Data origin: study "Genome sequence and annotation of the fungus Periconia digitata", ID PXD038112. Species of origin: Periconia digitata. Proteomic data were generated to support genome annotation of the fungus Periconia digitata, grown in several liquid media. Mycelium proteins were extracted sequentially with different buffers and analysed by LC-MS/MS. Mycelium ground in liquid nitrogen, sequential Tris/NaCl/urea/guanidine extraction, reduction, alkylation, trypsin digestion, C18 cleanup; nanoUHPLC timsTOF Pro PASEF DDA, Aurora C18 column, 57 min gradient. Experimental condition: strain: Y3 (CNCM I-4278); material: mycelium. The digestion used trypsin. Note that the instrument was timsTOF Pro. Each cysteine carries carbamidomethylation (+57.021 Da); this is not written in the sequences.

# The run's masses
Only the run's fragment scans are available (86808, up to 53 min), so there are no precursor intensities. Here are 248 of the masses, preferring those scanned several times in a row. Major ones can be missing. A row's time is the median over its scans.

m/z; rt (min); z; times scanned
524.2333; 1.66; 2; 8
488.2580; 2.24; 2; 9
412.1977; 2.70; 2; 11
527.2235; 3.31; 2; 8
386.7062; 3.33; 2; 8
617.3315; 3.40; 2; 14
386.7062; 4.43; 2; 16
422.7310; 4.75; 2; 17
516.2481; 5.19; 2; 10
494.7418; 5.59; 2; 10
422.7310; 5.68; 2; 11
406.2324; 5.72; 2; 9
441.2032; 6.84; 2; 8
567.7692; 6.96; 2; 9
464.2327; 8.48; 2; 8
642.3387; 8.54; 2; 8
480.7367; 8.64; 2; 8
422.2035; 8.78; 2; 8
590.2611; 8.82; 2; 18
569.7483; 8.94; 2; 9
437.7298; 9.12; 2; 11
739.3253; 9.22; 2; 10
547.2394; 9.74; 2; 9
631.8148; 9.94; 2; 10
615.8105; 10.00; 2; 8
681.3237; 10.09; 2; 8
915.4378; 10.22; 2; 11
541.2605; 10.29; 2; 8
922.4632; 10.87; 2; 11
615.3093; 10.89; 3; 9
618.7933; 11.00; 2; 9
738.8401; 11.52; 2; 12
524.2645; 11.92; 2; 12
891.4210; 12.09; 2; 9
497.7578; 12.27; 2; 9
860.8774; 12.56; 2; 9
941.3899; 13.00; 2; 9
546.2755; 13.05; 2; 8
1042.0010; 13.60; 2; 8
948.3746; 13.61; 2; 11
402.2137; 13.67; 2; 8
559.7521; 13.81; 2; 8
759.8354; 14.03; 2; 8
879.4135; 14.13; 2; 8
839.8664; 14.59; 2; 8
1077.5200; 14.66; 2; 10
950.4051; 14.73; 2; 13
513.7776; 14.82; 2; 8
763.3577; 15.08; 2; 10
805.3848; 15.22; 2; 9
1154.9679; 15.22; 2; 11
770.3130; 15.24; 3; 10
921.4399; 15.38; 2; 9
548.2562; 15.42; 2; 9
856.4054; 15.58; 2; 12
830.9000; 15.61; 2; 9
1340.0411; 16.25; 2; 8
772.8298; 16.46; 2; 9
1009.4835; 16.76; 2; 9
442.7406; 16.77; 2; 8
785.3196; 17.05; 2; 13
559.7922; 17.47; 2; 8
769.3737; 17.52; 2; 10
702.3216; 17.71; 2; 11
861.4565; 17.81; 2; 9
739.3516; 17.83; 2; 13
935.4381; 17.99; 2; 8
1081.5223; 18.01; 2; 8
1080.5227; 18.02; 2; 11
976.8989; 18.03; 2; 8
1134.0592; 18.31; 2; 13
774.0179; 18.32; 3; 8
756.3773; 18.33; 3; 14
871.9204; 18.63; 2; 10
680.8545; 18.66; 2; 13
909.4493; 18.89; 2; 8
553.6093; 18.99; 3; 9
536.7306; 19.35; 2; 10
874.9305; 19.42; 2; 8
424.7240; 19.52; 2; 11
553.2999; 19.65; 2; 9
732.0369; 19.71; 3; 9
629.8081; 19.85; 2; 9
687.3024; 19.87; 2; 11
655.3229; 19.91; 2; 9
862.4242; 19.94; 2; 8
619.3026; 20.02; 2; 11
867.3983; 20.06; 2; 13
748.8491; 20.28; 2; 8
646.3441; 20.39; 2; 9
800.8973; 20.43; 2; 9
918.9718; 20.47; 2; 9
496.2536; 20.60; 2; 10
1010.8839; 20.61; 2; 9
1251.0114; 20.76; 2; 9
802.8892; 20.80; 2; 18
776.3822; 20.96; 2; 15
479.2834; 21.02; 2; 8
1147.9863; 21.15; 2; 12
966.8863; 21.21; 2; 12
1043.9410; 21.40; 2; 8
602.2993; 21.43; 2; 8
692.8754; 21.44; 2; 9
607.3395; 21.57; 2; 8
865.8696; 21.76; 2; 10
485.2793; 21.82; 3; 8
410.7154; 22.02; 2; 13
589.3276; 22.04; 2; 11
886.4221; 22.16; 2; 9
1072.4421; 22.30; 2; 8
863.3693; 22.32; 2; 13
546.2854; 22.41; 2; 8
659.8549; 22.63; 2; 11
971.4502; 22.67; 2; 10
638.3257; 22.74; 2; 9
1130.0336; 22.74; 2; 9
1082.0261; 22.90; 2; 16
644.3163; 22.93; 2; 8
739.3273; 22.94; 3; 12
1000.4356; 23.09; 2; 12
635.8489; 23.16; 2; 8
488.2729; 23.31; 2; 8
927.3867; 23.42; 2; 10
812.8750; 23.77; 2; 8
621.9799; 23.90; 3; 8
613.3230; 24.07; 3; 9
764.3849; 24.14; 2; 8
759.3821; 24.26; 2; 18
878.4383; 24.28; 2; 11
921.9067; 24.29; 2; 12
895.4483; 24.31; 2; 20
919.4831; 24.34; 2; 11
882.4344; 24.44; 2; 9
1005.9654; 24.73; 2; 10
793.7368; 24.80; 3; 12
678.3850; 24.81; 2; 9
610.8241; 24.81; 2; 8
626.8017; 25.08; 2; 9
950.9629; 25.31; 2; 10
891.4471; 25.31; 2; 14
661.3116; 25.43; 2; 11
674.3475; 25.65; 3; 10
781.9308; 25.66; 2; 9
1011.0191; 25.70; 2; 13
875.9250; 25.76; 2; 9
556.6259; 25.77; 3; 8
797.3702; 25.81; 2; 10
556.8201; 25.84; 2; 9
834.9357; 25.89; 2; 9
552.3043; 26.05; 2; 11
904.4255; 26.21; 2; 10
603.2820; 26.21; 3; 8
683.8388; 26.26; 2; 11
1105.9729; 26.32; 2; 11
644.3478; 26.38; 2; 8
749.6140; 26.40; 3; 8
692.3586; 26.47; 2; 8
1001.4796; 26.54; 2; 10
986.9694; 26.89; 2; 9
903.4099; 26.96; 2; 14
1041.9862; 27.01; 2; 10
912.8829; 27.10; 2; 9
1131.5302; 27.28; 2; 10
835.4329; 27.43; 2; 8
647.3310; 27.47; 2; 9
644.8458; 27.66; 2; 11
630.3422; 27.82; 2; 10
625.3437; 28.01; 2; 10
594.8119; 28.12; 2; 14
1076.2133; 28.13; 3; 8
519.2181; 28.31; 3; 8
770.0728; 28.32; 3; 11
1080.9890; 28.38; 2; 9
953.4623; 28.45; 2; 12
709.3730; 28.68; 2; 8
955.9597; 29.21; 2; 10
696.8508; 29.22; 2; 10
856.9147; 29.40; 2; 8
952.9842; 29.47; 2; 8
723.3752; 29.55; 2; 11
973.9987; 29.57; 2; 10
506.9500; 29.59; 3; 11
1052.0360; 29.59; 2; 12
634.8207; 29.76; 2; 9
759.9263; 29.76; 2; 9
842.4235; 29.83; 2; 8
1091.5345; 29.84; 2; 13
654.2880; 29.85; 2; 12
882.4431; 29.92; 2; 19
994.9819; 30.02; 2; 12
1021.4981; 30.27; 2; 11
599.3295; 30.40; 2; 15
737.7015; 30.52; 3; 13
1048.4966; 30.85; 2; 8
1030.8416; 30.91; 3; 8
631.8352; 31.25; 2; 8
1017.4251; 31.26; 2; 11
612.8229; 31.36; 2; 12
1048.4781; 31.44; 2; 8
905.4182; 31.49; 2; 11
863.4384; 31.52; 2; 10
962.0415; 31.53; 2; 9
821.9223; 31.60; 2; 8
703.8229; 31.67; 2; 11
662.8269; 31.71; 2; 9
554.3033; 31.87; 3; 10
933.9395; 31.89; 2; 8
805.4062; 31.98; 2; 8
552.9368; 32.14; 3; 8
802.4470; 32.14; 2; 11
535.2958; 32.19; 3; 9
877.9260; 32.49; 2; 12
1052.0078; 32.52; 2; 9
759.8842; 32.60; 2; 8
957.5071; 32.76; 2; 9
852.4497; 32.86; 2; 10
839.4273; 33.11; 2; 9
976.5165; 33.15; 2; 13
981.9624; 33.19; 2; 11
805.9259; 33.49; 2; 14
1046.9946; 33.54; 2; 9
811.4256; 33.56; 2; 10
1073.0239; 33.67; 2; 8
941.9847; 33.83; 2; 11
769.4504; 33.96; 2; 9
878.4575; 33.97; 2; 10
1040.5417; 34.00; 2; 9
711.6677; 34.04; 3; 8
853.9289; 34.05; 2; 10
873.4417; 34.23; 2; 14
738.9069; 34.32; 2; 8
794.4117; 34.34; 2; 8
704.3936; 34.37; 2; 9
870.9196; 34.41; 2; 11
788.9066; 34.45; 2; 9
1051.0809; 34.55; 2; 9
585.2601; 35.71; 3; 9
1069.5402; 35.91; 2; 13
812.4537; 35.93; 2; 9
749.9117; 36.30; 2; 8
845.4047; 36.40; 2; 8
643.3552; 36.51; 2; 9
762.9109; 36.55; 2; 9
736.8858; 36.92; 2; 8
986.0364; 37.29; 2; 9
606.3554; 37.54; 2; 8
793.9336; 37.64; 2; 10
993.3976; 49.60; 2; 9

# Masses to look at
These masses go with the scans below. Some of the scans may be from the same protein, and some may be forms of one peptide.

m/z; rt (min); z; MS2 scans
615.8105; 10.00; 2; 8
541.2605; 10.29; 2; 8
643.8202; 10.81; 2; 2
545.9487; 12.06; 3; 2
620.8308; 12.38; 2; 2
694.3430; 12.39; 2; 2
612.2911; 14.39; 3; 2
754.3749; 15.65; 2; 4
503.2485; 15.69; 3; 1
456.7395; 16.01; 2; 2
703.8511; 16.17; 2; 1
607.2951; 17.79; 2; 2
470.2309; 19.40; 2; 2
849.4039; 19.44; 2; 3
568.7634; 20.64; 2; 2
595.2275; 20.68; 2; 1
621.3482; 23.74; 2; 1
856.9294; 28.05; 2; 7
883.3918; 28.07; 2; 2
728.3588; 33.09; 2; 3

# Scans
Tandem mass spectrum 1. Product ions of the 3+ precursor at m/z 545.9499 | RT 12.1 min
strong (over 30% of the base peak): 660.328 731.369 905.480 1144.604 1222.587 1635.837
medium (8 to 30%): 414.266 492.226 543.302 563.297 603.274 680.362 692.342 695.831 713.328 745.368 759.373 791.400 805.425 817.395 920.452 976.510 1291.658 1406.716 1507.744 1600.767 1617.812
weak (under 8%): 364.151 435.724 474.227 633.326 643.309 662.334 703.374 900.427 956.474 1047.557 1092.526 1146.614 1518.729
Candidate: KTDFPAAPQHEPAVK
Match confidence: 0.99
Source protein: Reticulon-like protein (PDIGIT_LOCUS3874, A0A9W4XGI0)
Fragment annotation: 414.266 (y4); 474.227 (b4-18); 543.302 (y5); 603.274 (b11-17^2); 643.309 (b6-17); 660.328 (b6); 680.362 (y6); 695.831 (b13^2); 703.374 (a7); 731.369 (b7); 745.368 (b14^2); 791.400 (y7-17); 905.480 (y8); 956.474 (b9); 976.510 (y9); 1047.557 (y10); 1144.604 (y11); 1222.587 (b11); 1291.658 (y12); 1406.716 (y13); 1507.744 (y14); 1635.837 (p)

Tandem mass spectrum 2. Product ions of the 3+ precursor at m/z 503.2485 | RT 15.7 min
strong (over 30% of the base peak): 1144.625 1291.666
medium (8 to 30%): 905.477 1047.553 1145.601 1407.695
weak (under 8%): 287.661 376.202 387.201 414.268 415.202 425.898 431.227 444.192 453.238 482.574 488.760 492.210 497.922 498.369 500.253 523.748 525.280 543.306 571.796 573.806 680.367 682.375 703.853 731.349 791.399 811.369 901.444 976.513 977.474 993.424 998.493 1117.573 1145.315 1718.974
Against scan 1, the neutral mass is about 128.10 Da lighter. Recurring here: scan 1's y4, y5, y6, y8, y9, y10 and y12.
Candidate: TDFPAAPQHEPAVK
Match confidence: 0.99
Source protein: Reticulon-like protein (PDIGIT_LOCUS3874, A0A9W4XGI0)
Fragment annotation: 387.201 (internal FPAA); 414.268 (y4); 431.227 (y12^3); 453.238 (y8^2); 488.760 (y9^2); 543.306 (y5); 680.367 (y6); 703.853 (y13^2); 791.399 (y7-17); 905.477 (y8); 976.513 (y9); 1047.553 (y10); 1291.666 (y12)

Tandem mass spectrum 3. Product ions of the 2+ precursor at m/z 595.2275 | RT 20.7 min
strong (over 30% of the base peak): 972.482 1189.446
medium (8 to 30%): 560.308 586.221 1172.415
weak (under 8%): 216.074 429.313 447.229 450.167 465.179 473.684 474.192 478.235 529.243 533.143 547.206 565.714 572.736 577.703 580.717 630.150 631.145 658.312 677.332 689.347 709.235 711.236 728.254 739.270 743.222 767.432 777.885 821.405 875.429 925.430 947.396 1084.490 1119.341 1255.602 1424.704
Candidate: NEFADLANSR with an iron(III) ion in place of three protons (+52.911 Da); the site is not settled
Match confidence: 0.40
Source protein: Reticulon-like protein (PDIGIT_LOCUS3874, A0A9W4XGI0), if the peptide is right
Fragment annotation: 447.229 (y4); 473.684 (y8^2); 586.221 (p-18^2); 728.254 (y6); 743.222 (b6); 1189.446 (p)

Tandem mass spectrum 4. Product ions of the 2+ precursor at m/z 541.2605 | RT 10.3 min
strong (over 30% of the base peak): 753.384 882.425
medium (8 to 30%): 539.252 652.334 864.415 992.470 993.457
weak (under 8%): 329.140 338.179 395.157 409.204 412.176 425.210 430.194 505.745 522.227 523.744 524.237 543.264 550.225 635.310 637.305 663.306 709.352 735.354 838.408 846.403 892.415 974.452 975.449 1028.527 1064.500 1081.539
Candidate: AQETINSYR
Match confidence: 0.99
Source protein: Reticulon-like protein (PDIGIT_LOCUS3874, A0A9W4XGI0)
Fragment annotation: 329.140 (b3); 338.179 (y2); 412.176 (b4-18); 425.210 (y3); 430.194 (b4); 505.745 (y8^2); 522.227 (y4-17); 539.252 (y4); 543.264 (b5); 635.310 (y5-17); 652.334 (y5); 753.384 (y6); 864.415 (y7-18); 882.425 (y7); 992.470 (y8-18); 993.457 (y8-17)

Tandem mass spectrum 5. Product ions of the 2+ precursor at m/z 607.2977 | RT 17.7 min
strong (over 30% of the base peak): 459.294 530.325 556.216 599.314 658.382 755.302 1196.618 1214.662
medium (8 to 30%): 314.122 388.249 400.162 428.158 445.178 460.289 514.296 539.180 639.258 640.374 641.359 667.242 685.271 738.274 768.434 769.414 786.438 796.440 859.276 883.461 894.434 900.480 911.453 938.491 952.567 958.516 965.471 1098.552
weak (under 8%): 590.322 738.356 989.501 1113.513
Candidate: (-17.03)-QMANQQAAQLK
Match confidence: 0.99
Source protein: Reticulon-like protein (PDIGIT_LOCUS3874, A0A9W4XGI0)
Fragment annotation: 314.122 (b3); 388.249 (y3); 400.162 (a4); 428.158 (b4); 459.294 (y4); 530.325 (y5); 539.180 (b5-17); 556.216 (b5); 641.359 (y6-17); 658.382 (y6); 667.242 (b6-17); 738.274 (b7-17); 755.302 (b7); 769.414 (y7-17); 786.438 (y7); 883.461 (y8-17); 900.480 (y8)

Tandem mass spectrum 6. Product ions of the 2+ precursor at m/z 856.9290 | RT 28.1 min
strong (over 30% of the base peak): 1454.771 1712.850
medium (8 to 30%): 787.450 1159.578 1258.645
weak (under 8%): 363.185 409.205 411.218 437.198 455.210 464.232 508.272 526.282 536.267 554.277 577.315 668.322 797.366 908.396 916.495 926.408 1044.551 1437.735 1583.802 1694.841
Candidate: EEPVVDQEPLLTSEK
Match confidence: 0.99
Source protein: Reticulon-like protein (PDIGIT_LOCUS3874, A0A9W4XGI0)
Fragment annotation: 363.185 (y3); 411.218 (internal PVVD); 437.198 (b4-18); 455.210 (b4); 464.232 (y4); 526.282 (a5); 536.267 (b5-18); 554.277 (b5); 577.315 (y5); 668.322 (internal PVVDQE); 787.450 (y7); 797.366 (b7); 908.396 (b8-18); 916.495 (y8); 926.408 (b8); 1044.551 (y9); 1159.578 (y10); 1258.645 (y11); 1437.735 (y13-17); 1454.771 (y13); 1583.802 (y14); 1712.850 (p)

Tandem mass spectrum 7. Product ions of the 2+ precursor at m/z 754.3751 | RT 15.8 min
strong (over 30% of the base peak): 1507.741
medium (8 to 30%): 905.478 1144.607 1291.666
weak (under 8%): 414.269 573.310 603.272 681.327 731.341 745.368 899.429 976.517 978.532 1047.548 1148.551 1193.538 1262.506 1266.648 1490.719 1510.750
The same neutral mass as scan 2, at another charge and at about the same time. Shared peaks include that scan's y4, y8, y9, y10 and y12.
Candidate: TDFPAAPQHEPAVK
Match confidence: 0.99
Source protein: Reticulon-like protein (PDIGIT_LOCUS3874, A0A9W4XGI0)
Fragment annotation: 414.269 (y4); 603.272 (b6); 681.327 (b13^2); 745.368 (p-18^2); 905.478 (y8); 976.517 (y9); 1047.548 (y10); 1144.607 (y11); 1291.666 (y12); 1507.741 (p)

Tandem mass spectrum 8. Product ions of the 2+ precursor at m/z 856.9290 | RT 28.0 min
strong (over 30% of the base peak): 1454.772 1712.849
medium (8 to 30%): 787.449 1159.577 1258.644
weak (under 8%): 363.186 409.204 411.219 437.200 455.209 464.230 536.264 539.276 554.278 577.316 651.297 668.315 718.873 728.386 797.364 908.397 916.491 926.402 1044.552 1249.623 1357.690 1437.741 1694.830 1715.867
Same precursor as scan 6 and at about the same time. Recurring here: scan 6's y4, y5, y7, y8, y9, y10, y11 and y13.
Candidate: EEPVVDQEPLLTSEK
Match confidence: 0.99
Source protein: Reticulon-like protein (PDIGIT_LOCUS3874, A0A9W4XGI0)
Fragment annotation: 363.186 (y3); 411.219 (internal PVVD); 437.200 (b4-18); 455.209 (b4); 464.230 (y4); 536.264 (b5-18); 539.276 (internal PVVDQ); 554.278 (b5); 577.316 (y5); 651.297 (b6-18); 718.873 (y13-18^2); 787.449 (y7); 797.364 (b7); 908.397 (b8-18); 916.491 (y8); 926.402 (b8); 1044.552 (y9); 1159.577 (y10); 1249.623 (b11); 1258.644 (y11); 1437.741 (y13-17); 1454.772 (y13); 1712.849 (p)

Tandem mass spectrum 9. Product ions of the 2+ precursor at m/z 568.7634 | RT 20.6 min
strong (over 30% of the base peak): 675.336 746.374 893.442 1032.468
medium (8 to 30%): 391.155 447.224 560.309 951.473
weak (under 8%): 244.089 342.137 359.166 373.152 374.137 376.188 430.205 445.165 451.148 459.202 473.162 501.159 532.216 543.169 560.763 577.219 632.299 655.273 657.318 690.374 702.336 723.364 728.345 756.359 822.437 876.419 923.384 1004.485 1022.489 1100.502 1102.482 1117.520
Candidate: NEFADLANSR
Match confidence: 0.99
Source protein: Reticulon-like protein (PDIGIT_LOCUS3874, A0A9W4XGI0)
Fragment annotation: 244.089 (b2); 359.166 (y3-17); 373.152 (b3-18); 374.137 (b3-17); 376.188 (y3); 391.155 (b3); 430.205 (y4-17); 445.165 (b4-17); 447.224 (y4); 560.309 (y5); 577.219 (b5); 657.318 (y6-18); 675.336 (y6); 746.374 (y7); 876.419 (y8-17); 893.442 (y8); 1004.485 (y9-18); 1022.489 (y9)

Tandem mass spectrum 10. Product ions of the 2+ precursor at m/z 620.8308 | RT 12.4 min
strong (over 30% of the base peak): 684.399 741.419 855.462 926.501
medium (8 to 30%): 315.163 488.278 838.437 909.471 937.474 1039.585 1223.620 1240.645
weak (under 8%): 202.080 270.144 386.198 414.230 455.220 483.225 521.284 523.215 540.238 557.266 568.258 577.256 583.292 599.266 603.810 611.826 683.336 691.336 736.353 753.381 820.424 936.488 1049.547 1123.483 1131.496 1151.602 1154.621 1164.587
Candidate: SNIANGPVGQGVK
Match confidence: 0.99
Source protein: Reticulon-like protein (PDIGIT_LOCUS3874, A0A9W4XGI0)
Fragment annotation: 202.080 (b2); 315.163 (b3); 386.198 (b4); 414.230 (y4-17); 488.278 (y5); 540.238 (b6-17); 557.266 (b6); 611.826 (p-18^2); 684.399 (y7); 736.353 (b8-17); 741.419 (y8); 753.381 (b8); 838.437 (y9-17); 855.462 (y9); 909.471 (y10-17); 926.501 (y10); 1039.585 (y11)

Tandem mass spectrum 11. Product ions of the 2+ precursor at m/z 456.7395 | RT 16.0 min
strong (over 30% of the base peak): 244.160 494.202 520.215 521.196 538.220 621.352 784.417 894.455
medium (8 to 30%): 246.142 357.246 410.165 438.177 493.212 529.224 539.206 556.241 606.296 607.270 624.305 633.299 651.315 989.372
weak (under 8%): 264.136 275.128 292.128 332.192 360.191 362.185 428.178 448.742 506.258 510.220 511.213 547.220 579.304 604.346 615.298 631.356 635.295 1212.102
Candidate: QYYTIPK
Match confidence: 0.80
Source protein: Reticulon-like protein (PDIGIT_LOCUS3874, A0A9W4XGI0), if the peptide is right
Fragment annotation: 244.160 (y2); 264.136 (a2); 292.128 (b2); 357.246 (y3); 410.165 (internal YYT-18); 428.178 (internal YYT); 538.220 (b4-18); 539.206 (b4-17); 556.241 (b4); 604.346 (y5-17); 621.352 (y5); 651.315 (b5-18); 784.417 (y6)

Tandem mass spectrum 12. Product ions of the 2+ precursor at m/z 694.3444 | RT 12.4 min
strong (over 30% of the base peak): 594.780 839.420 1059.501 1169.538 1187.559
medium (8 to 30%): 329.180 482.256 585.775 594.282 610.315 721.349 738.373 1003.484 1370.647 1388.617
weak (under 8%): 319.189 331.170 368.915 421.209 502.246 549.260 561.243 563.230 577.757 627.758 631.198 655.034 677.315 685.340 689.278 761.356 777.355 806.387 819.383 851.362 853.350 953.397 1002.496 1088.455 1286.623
Candidate: TVQGYTQQYTAK
Match confidence: 0.99
Source protein: Reticulon-like protein (PDIGIT_LOCUS3874, A0A9W4XGI0)
Fragment annotation: 329.180 (b3); 482.256 (y4); 549.260 (b5); 585.775 (y10-17^2); 594.282 (y10^2); 610.315 (y5); 685.340 (p-18^2); 721.349 (y6-17); 738.373 (y6); 839.420 (y7); 1059.501 (y9); 1169.538 (y10-18); 1187.559 (y10); 1286.623 (y11)

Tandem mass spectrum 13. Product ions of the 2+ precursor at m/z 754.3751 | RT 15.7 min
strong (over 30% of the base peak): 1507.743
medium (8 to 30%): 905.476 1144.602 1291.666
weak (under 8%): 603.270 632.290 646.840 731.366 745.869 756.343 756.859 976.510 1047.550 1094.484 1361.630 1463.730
Same precursor as scan 7 and at about the same time. The peaks in common include scan 7's b6, y8, y9, y10, y11 and y12.
Candidate: TDFPAAPQHEPAVK
Match confidence: 0.99
Source protein: Reticulon-like protein (PDIGIT_LOCUS3874, A0A9W4XGI0)
Fragment annotation: 603.270 (b6); 745.869 (p-17^2); 905.476 (y8); 976.510 (y9); 1047.550 (y10); 1094.484 (b10); 1144.602 (y11); 1291.666 (y12); 1361.630 (b13); 1507.743 (p)

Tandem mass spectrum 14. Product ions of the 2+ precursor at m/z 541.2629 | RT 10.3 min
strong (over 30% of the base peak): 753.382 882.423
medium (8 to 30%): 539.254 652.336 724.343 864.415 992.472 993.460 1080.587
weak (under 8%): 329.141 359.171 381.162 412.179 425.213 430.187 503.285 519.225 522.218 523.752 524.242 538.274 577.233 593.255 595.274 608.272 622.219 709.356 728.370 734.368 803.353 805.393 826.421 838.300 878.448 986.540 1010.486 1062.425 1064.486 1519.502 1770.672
Same precursor as scan 4 and at about the same time. Recurring here: that scan's b3, b4, y3, y4, y5, y6 and y7.
Candidate: AQETINSYR
Match confidence: 0.99
Source protein: Reticulon-like protein (PDIGIT_LOCUS3874, A0A9W4XGI0)
Fragment annotation: 329.141 (b3); 412.179 (b4-18); 425.213 (y3); 430.187 (b4); 522.218 (y4-17); 539.254 (y4); 652.336 (y5); 753.382 (y6); 864.415 (y7-18); 882.423 (y7); 992.472 (y8-18); 993.460 (y8-17); 1010.486 (y8)

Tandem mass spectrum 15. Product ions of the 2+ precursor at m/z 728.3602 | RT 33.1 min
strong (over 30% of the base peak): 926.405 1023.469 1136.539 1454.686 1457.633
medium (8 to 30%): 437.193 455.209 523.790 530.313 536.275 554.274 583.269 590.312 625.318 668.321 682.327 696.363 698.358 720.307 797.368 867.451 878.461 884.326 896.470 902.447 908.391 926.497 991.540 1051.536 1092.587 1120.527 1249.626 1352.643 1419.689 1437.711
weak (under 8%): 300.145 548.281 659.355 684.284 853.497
Against scan 6, the neutral mass is about 257.14 Da lighter. Shared peaks include scan 6's b4, b5, b7 and b8. Shifted by that mass: scan 6's y7 to 530.313 (y5 here), y8 to 659.355 (y6 here), y10 to 902.447 (y8 here).
Candidate: EEPVVDQEPLLTS
Match confidence: 0.99
Source protein: Reticulon-like protein (PDIGIT_LOCUS3874, A0A9W4XGI0)
Fragment annotation: 437.193 (b4-18); 455.209 (b4); 530.313 (y5); 536.275 (b5-18); 554.274 (b5); 659.355 (y6); 668.321 (internal PVVDQE); 797.368 (b7); 902.447 (y8); 908.391 (b8-18); 926.405 (b8); 1023.469 (b9); 1136.539 (b10); 1249.626 (b11)

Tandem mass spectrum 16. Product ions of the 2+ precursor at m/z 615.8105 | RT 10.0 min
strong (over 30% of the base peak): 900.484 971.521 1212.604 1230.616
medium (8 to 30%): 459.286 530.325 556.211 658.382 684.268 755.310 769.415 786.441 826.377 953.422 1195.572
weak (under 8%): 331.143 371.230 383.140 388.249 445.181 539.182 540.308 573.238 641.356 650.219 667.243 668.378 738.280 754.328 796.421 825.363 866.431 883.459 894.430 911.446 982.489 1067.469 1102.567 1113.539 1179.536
Relative to scan 5, this peptide measures about 17.03 Da heavier. The peaks in common include that scan's y3, y4, y5, y6, y7 and y8. Shifted by that mass: scan 5's b3 to 331.143, b4 to 445.181, b5 to 573.238.
Candidate: QMANQQAAQLK
Match confidence: 0.99
Source protein: Reticulon-like protein (PDIGIT_LOCUS3874, A0A9W4XGI0)
Fragment annotation: 331.143 (b3); 371.230 (y3-17); 388.249 (y3); 445.181 (b4); 459.286 (y4); 530.325 (y5); 556.211 (b5-17); 573.238 (b5); 641.356 (y6-17); 658.382 (y6); 684.268 (b6-17); 754.328 (b7-18); 755.310 (b7-17); 769.415 (y7-17); 786.441 (y7); 825.363 (b8-18); 883.459 (y8-17); 900.484 (y8); 953.422 (b9-18); 971.521 (y9); 1067.469 (b10-17); 1102.567 (y10); 1230.616 (p)

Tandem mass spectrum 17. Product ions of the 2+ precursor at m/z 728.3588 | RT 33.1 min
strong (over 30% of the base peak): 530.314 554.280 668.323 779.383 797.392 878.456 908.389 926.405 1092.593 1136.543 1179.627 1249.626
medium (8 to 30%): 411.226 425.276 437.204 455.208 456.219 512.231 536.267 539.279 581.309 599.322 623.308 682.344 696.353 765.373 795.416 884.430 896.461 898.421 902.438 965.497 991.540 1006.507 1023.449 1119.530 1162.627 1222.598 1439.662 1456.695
The same precursor as scan 15 and at about the same time. The peaks in common include scan 15's b4, b5, b8, b9, b10, b11, y5 and y8.
Candidate: EEPVVDQEPLLTS
Match confidence: 0.99
Source protein: Reticulon-like protein (PDIGIT_LOCUS3874, A0A9W4XGI0)
Fragment annotation: 425.276 (internal PLLT); 437.204 (b4-18); 455.208 (b4); 530.314 (y5); 536.267 (b5-18); 539.279 (internal PVVDQ); 554.280 (b5); 668.323 (internal PVVDQE); 884.430 (y8-18); 902.438 (y8); 908.389 (b8-18); 926.405 (b8); 1023.449 (b9); 1119.530 (b10-17); 1136.543 (b10); 1179.627 (y11-18); 1249.626 (b11)

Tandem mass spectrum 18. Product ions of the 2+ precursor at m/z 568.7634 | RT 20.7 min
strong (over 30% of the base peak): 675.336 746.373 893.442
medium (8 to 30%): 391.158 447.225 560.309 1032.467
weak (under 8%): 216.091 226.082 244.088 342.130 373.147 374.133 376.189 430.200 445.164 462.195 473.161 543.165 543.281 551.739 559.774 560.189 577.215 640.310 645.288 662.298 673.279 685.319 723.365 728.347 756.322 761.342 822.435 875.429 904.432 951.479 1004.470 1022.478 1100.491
The same precursor as scan 9 and at about the same time. Recurring here: scan 9's b5, y3, y4, y5, y6, y7, y8 and y9.
Candidate: NEFADLANSR
Match confidence: 0.99
Source protein: Reticulon-like protein (PDIGIT_LOCUS3874, A0A9W4XGI0)
Fragment annotation: 226.082 (b2-18); 244.088 (b2); 373.147 (b3-18); 374.133 (b3-17); 376.189 (y3); 391.158 (b3); 430.200 (y4-17); 445.164 (b4-17); 447.225 (y4); 462.195 (b4); 543.281 (y5-17); 560.189 (b5-17); 560.309 (y5); 577.215 (b5); 673.279 (b6-17); 675.336 (y6); 746.373 (y7); 761.342 (b7); 875.429 (y8-18); 893.442 (y8); 1004.470 (y9-18); 1022.478 (y9)

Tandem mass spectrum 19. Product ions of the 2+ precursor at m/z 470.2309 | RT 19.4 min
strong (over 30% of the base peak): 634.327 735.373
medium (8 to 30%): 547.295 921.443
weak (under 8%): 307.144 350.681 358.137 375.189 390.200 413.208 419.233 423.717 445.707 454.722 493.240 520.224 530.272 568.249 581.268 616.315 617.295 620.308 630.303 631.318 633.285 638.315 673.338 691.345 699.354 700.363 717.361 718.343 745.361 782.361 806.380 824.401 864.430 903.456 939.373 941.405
Candidate: GFTSQFRP
Match confidence: 0.99
Source protein: Reticulon-like protein (PDIGIT_LOCUS3874, A0A9W4XGI0)
Fragment annotation: 419.233 (y3); 530.272 (y4-17); 547.295 (y4); 616.315 (y5-18); 617.295 (y5-17); 634.327 (y5); 717.361 (y6-18); 718.343 (y6-17); 735.373 (y6); 824.401 (b7); 864.430 (y7-18)

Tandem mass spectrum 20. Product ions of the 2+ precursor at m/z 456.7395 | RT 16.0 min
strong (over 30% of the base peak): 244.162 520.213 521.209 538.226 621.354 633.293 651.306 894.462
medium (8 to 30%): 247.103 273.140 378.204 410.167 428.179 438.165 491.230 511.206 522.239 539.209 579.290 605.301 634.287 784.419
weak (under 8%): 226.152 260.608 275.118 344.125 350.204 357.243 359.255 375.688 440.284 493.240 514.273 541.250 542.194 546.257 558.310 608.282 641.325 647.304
Candidate: QYYTIPK
Match confidence: 0.95
Source protein: Reticulon-like protein (PDIGIT_LOCUS3874, A0A9W4XGI0)
Fragment annotation: 244.162 (y2); 357.243 (y3); 378.204 (internal YTI); 428.179 (internal YYT); 438.165 (b3-17); 440.284 (y4-18); 538.226 (b4-18); 539.209 (b4-17); 621.354 (y5); 651.306 (b5-18); 784.419 (y6)

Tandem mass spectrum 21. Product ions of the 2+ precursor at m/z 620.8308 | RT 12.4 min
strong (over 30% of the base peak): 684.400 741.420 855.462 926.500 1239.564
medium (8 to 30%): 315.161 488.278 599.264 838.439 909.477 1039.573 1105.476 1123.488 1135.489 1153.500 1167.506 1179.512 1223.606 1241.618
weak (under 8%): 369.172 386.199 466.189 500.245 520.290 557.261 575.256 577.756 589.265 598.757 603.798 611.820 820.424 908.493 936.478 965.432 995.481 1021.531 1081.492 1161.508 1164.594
Same precursor as scan 10 and at about the same time. Shared peaks include that scan's b4, b6, y5, y7, y8, y9, y10 and y11.
Candidate: SNIANGPVGQGVK
Match confidence: 0.99
Source protein: Reticulon-like protein (PDIGIT_LOCUS3874, A0A9W4XGI0)
Fragment annotation: 315.161 (b3); 369.172 (b4-17); 386.199 (b4); 488.278 (y5); 500.245 (b5); 520.290 (y11^2); 557.261 (b6); 611.820 (p-18^2); 684.400 (y7); 741.420 (y8); 838.439 (y9-17); 855.462 (y9); 909.477 (y10-17); 926.500 (y10); 995.481 (b11); 1039.573 (y11)

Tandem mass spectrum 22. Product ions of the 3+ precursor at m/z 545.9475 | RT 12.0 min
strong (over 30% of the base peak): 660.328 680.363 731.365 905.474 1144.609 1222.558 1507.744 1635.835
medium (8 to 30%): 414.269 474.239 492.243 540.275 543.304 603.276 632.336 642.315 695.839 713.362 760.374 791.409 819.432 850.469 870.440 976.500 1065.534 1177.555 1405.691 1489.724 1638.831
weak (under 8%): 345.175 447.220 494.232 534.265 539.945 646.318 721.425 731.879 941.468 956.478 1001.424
The same precursor as scan 1 and at about the same time. Recurring here: scan 1's b13^2, y4, y5, y6, y8, y9, y11 and y14.
Candidate: KTDFPAAPQHEPAVK
Match confidence: 0.99
Source protein: Reticulon-like protein (PDIGIT_LOCUS3874, A0A9W4XGI0)
Fragment annotation: 345.175 (b3); 414.269 (y4); 474.239 (b4-18); 492.243 (b4); 539.945 (p-18^3); 540.275 (p-17^3); 543.304 (y5); 603.276 (b11-17^2); 632.336 (a6); 642.315 (b6-18); 660.328 (b6); 680.363 (y6); 695.839 (b13^2); 713.362 (b7-18); 731.365 (b7); 791.409 (y7-17); 905.474 (y8); 956.478 (b9); 976.500 (y9); 1144.609 (y11); 1222.558 (b11); 1489.724 (b14); 1507.744 (y14); 1635.835 (p)

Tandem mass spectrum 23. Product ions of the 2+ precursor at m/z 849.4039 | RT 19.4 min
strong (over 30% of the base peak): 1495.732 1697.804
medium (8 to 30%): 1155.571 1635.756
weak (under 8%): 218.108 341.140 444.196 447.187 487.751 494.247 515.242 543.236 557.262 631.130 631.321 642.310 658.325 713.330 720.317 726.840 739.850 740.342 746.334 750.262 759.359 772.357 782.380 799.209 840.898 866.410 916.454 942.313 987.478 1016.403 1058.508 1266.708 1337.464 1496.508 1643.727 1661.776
Candidate: TTPDQPAATGQPLTHY
Match confidence: 0.65
Source protein: Reticulon-like protein (PDIGIT_LOCUS3874, A0A9W4XGI0), if the peptide is right
Fragment annotation: 494.247 (y9^2); 515.242 (a5); 543.236 (b5); 642.310 (y12^2); 739.850 (y14-17^2); 782.380 (b8); 840.898 (p-17^2); 916.454 (y8); 987.478 (y9); 1058.508 (y10); 1155.571 (y11); 1495.732 (y14); 1697.804 (p)

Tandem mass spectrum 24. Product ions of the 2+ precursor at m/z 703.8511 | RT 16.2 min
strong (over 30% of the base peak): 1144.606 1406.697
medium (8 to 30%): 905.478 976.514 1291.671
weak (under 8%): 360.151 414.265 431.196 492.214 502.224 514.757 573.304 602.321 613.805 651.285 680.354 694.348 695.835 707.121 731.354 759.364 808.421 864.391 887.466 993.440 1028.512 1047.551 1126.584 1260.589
Compared with scan 2, this peptide measures about 101.04 Da lighter. The peaks in common include scan 2's y4, y8, y9, y10 and y12.
Candidate: DFPAAPQHEPAVK
Match confidence: 0.99
Source protein: Reticulon-like protein (PDIGIT_LOCUS3874, A0A9W4XGI0)
Fragment annotation: 360.151 (b3); 414.265 (y4); 431.196 (b4); 492.214 (internal PQHE); 502.224 (b5); 808.421 (y7); 864.391 (b8); 887.466 (y8-18); 905.478 (y8); 976.514 (y9); 993.440 (b9); 1047.551 (y10); 1126.584 (y11-18); 1144.606 (y11); 1260.589 (b12); 1291.671 (y12); 1406.697 (p)

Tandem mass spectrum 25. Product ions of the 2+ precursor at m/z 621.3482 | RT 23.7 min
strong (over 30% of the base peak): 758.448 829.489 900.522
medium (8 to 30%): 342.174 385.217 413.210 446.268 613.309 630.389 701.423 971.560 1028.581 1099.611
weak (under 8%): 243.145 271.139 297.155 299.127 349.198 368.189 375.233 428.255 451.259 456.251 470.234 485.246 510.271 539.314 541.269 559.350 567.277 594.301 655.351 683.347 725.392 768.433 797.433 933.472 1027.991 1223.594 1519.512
Candidate: no peptide assigned

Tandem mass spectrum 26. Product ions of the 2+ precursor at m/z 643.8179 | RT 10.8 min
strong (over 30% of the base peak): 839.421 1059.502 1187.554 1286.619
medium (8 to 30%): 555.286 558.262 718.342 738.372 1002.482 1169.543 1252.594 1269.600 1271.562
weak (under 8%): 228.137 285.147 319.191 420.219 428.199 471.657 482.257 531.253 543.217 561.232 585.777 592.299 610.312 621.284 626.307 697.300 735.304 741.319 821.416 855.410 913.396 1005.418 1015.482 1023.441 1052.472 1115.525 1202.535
Relative to scan 12, the neutral mass is about 101.05 Da lighter. Recurring here: scan 12's y4, y5, y6, y7, y9 and y10.
Candidate: VQGYTQQYTAK
Match confidence: 0.99
Source protein: Reticulon-like protein (PDIGIT_LOCUS3874, A0A9W4XGI0)
Fragment annotation: 228.137 (b2); 319.191 (y3); 420.219 (y7^2); 482.257 (y4); 531.253 (b5-18); 585.777 (y10-17^2); 592.299 (y5-18); 610.312 (y5); 738.372 (y6); 821.416 (y7-18); 839.421 (y7); 1002.482 (y8); 1052.472 (b9-17); 1059.502 (y9); 1169.543 (y10-18); 1187.554 (y10); 1286.619 (p)

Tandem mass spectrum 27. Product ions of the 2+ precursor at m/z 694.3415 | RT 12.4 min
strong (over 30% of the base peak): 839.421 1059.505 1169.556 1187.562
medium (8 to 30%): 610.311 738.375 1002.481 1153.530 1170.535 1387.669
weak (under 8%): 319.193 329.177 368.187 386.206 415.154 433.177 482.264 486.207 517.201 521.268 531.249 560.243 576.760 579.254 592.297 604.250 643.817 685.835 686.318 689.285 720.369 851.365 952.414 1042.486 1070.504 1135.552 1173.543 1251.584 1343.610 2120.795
The same precursor as scan 12 and at about the same time. The peaks in common include scan 12's b3, y4, y5, y6, y7, y9 and y10.
Candidate: TVQGYTQQYTAK
Match confidence: 0.99
Source protein: Reticulon-like protein (PDIGIT_LOCUS3874, A0A9W4XGI0)
Fragment annotation: 319.193 (y3); 329.177 (b3); 368.187 (b4-18); 386.206 (b4); 482.264 (y4); 531.249 (b5-18); 592.297 (y5-18); 610.311 (y5); 643.817 (y11^2); 685.835 (p-17^2); 720.369 (y6-18); 738.375 (y6); 839.421 (y7); 1002.481 (y8); 1042.486 (y9-17); 1059.505 (y9); 1169.556 (y10-18); 1170.535 (b10); 1187.562 (y10); 1387.669 (p)

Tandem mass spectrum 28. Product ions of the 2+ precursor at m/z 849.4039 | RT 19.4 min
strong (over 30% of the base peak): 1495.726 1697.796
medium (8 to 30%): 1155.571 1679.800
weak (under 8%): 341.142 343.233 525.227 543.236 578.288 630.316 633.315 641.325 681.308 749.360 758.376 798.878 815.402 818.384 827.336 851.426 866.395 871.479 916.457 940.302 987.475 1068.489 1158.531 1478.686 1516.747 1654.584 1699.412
Candidate: TTPDQPAATGQPLTHY
Match confidence: 0.99
Source protein: Reticulon-like protein (PDIGIT_LOCUS3874, A0A9W4XGI0)
Fragment annotation: 341.142 (internal PDQ); 525.227 (b5-18); 543.236 (b5); 578.288 (y11^2); 630.316 (y5); 633.315 (y12-18^2); 758.376 (y6); 798.878 (y15^2); 815.402 (y7); 866.395 (b9-17); 916.457 (y8); 987.475 (y9); 1068.489 (b11); 1155.571 (y11); 1478.686 (y14-17); 1495.726 (y14); 1516.747 (b15); 1697.796 (p)

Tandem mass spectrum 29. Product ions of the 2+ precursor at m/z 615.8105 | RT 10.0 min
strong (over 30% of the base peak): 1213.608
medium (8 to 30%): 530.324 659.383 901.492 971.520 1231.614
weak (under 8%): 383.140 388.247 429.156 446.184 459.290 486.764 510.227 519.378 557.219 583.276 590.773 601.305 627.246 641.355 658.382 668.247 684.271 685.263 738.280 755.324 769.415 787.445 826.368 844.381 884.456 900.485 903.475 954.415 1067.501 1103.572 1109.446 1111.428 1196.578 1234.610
Same precursor as scan 16 and at about the same time. Recurring here: scan 16's y4, y5, y6, y8 and y9.
Candidate: QMANQQAAQLK
Match confidence: 0.99
Source protein: Reticulon-like protein (PDIGIT_LOCUS3874, A0A9W4XGI0)
Fragment annotation: 459.290 (y4); 530.324 (y5); 641.355 (y6-17); 658.382 (y6); 684.271 (b6-17); 769.415 (y7-17); 900.485 (y8); 971.520 (y9)

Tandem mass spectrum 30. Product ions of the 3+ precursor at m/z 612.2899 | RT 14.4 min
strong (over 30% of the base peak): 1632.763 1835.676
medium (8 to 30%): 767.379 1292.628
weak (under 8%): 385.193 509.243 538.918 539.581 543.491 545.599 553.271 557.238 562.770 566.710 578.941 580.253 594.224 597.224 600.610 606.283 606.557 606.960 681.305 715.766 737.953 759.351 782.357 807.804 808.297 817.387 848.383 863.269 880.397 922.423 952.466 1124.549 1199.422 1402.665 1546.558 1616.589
Compared with scan 28, this peptide measures about 137.05 Da heavier. Shifted by that mass: that scan's y5 to 767.379 (y6 here), y7 to 952.466 (y8 here), y9 to 1124.549 (y10 here), y11 to 1292.628 (y12 here), y14 to 1632.763 (y15 here).
Candidate: TTPDQPAATGQPLTHYH
Match confidence: 0.90
Source protein: Reticulon-like protein (PDIGIT_LOCUS3874, A0A9W4XGI0)
Fragment annotation: 557.238 (y4); 562.770 (y10^2); 606.283 (p-18^3); 759.351 (y14-18^2); 767.379 (y6); 782.357 (b8); 922.423 (b10-18); 952.466 (y8); 1124.549 (y10); 1292.628 (y12); 1402.665 (y13-18); 1632.763 (y15)

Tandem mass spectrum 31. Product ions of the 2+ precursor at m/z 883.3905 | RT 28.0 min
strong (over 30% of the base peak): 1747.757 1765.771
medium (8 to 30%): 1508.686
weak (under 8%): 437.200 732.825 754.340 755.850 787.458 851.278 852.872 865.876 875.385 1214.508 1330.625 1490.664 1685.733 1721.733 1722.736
Candidate: EEPVVDQEPLLTSEK plus an iron(III) ion in place of three protons (+52.911 Da), site not determined
Match confidence: 0.40
Source protein: Reticulon-like protein (PDIGIT_LOCUS3874, A0A9W4XGI0), if the peptide is right
Fragment annotation: 437.200 (b4-18); 754.340 (y13^2); 787.458 (y7); 1490.664 (y13-17); 1765.771 (p)

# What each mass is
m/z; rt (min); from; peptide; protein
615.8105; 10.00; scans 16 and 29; QMANQQAAQLK; Reticulon-like protein (A0A9W4XGI0)
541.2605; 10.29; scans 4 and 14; AQETINSYR; Reticulon-like protein (A0A9W4XGI0)
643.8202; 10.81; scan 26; VQGYTQQYTAK; Reticulon-like protein (A0A9W4XGI0)
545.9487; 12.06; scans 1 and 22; KTDFPAAPQHEPAVK; Reticulon-like protein (A0A9W4XGI0)
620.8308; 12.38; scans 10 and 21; SNIANGPVGQGVK; Reticulon-like protein (A0A9W4XGI0)
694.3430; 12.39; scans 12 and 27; TVQGYTQQYTAK; Reticulon-like protein (A0A9W4XGI0)
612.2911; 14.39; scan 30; TTPDQPAATGQPLTHYH; Reticulon-like protein (A0A9W4XGI0)
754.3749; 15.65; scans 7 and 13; TDFPAAPQHEPAVK; Reticulon-like protein (A0A9W4XGI0)
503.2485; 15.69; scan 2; TDFPAAPQHEPAVK; Reticulon-like protein (A0A9W4XGI0)
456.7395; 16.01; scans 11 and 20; QYYTIPK; Reticulon-like protein (A0A9W4XGI0)
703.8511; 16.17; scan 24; DFPAAPQHEPAVK; Reticulon-like protein (A0A9W4XGI0)
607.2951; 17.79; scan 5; (-17.03)-QMANQQAAQLK; Reticulon-like protein (A0A9W4XGI0)
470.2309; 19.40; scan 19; GFTSQFRP; Reticulon-like protein (A0A9W4XGI0)
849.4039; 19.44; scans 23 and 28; TTPDQPAATGQPLTHY; Reticulon-like protein (A0A9W4XGI0)
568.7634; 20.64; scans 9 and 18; NEFADLANSR; Reticulon-like protein (A0A9W4XGI0)
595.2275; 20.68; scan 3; NEFADLANSR, carrying an iron(III) ion in place of three protons (+52.911 Da) at an undetermined site (only a guess); Reticulon-like protein (A0A9W4XGI0), if the peptide is right
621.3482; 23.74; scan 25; no label; -
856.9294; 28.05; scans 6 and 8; EEPVVDQEPLLTSEK; Reticulon-like protein (A0A9W4XGI0)
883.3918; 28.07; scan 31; EEPVVDQEPLLTSEK with an iron(III) ion in place of three protons (+52.911 Da) (unlocalised) (only a guess); Reticulon-like protein (A0A9W4XGI0), if the peptide is right
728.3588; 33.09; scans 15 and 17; EEPVVDQEPLLTS; Reticulon-like protein (A0A9W4XGI0)

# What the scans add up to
- Scans 1, 2, 4, 5, 6, 7, 8, 9, 10, 12, 13, 14, 15, 16, 17, 18, 19, 20, 21, 22, 24, 26, 27, 28, 29 and 30: 15 peptides of Reticulon-like protein (PDIGIT_LOCUS3874, A0A9W4XGI0). These scans cover residues 57-69, 77-103, 166-173, 175-181, 267-277, 290-310 and 320-349 of its 357 residues. Scans 3, 11, 23 and 31 may belong here too.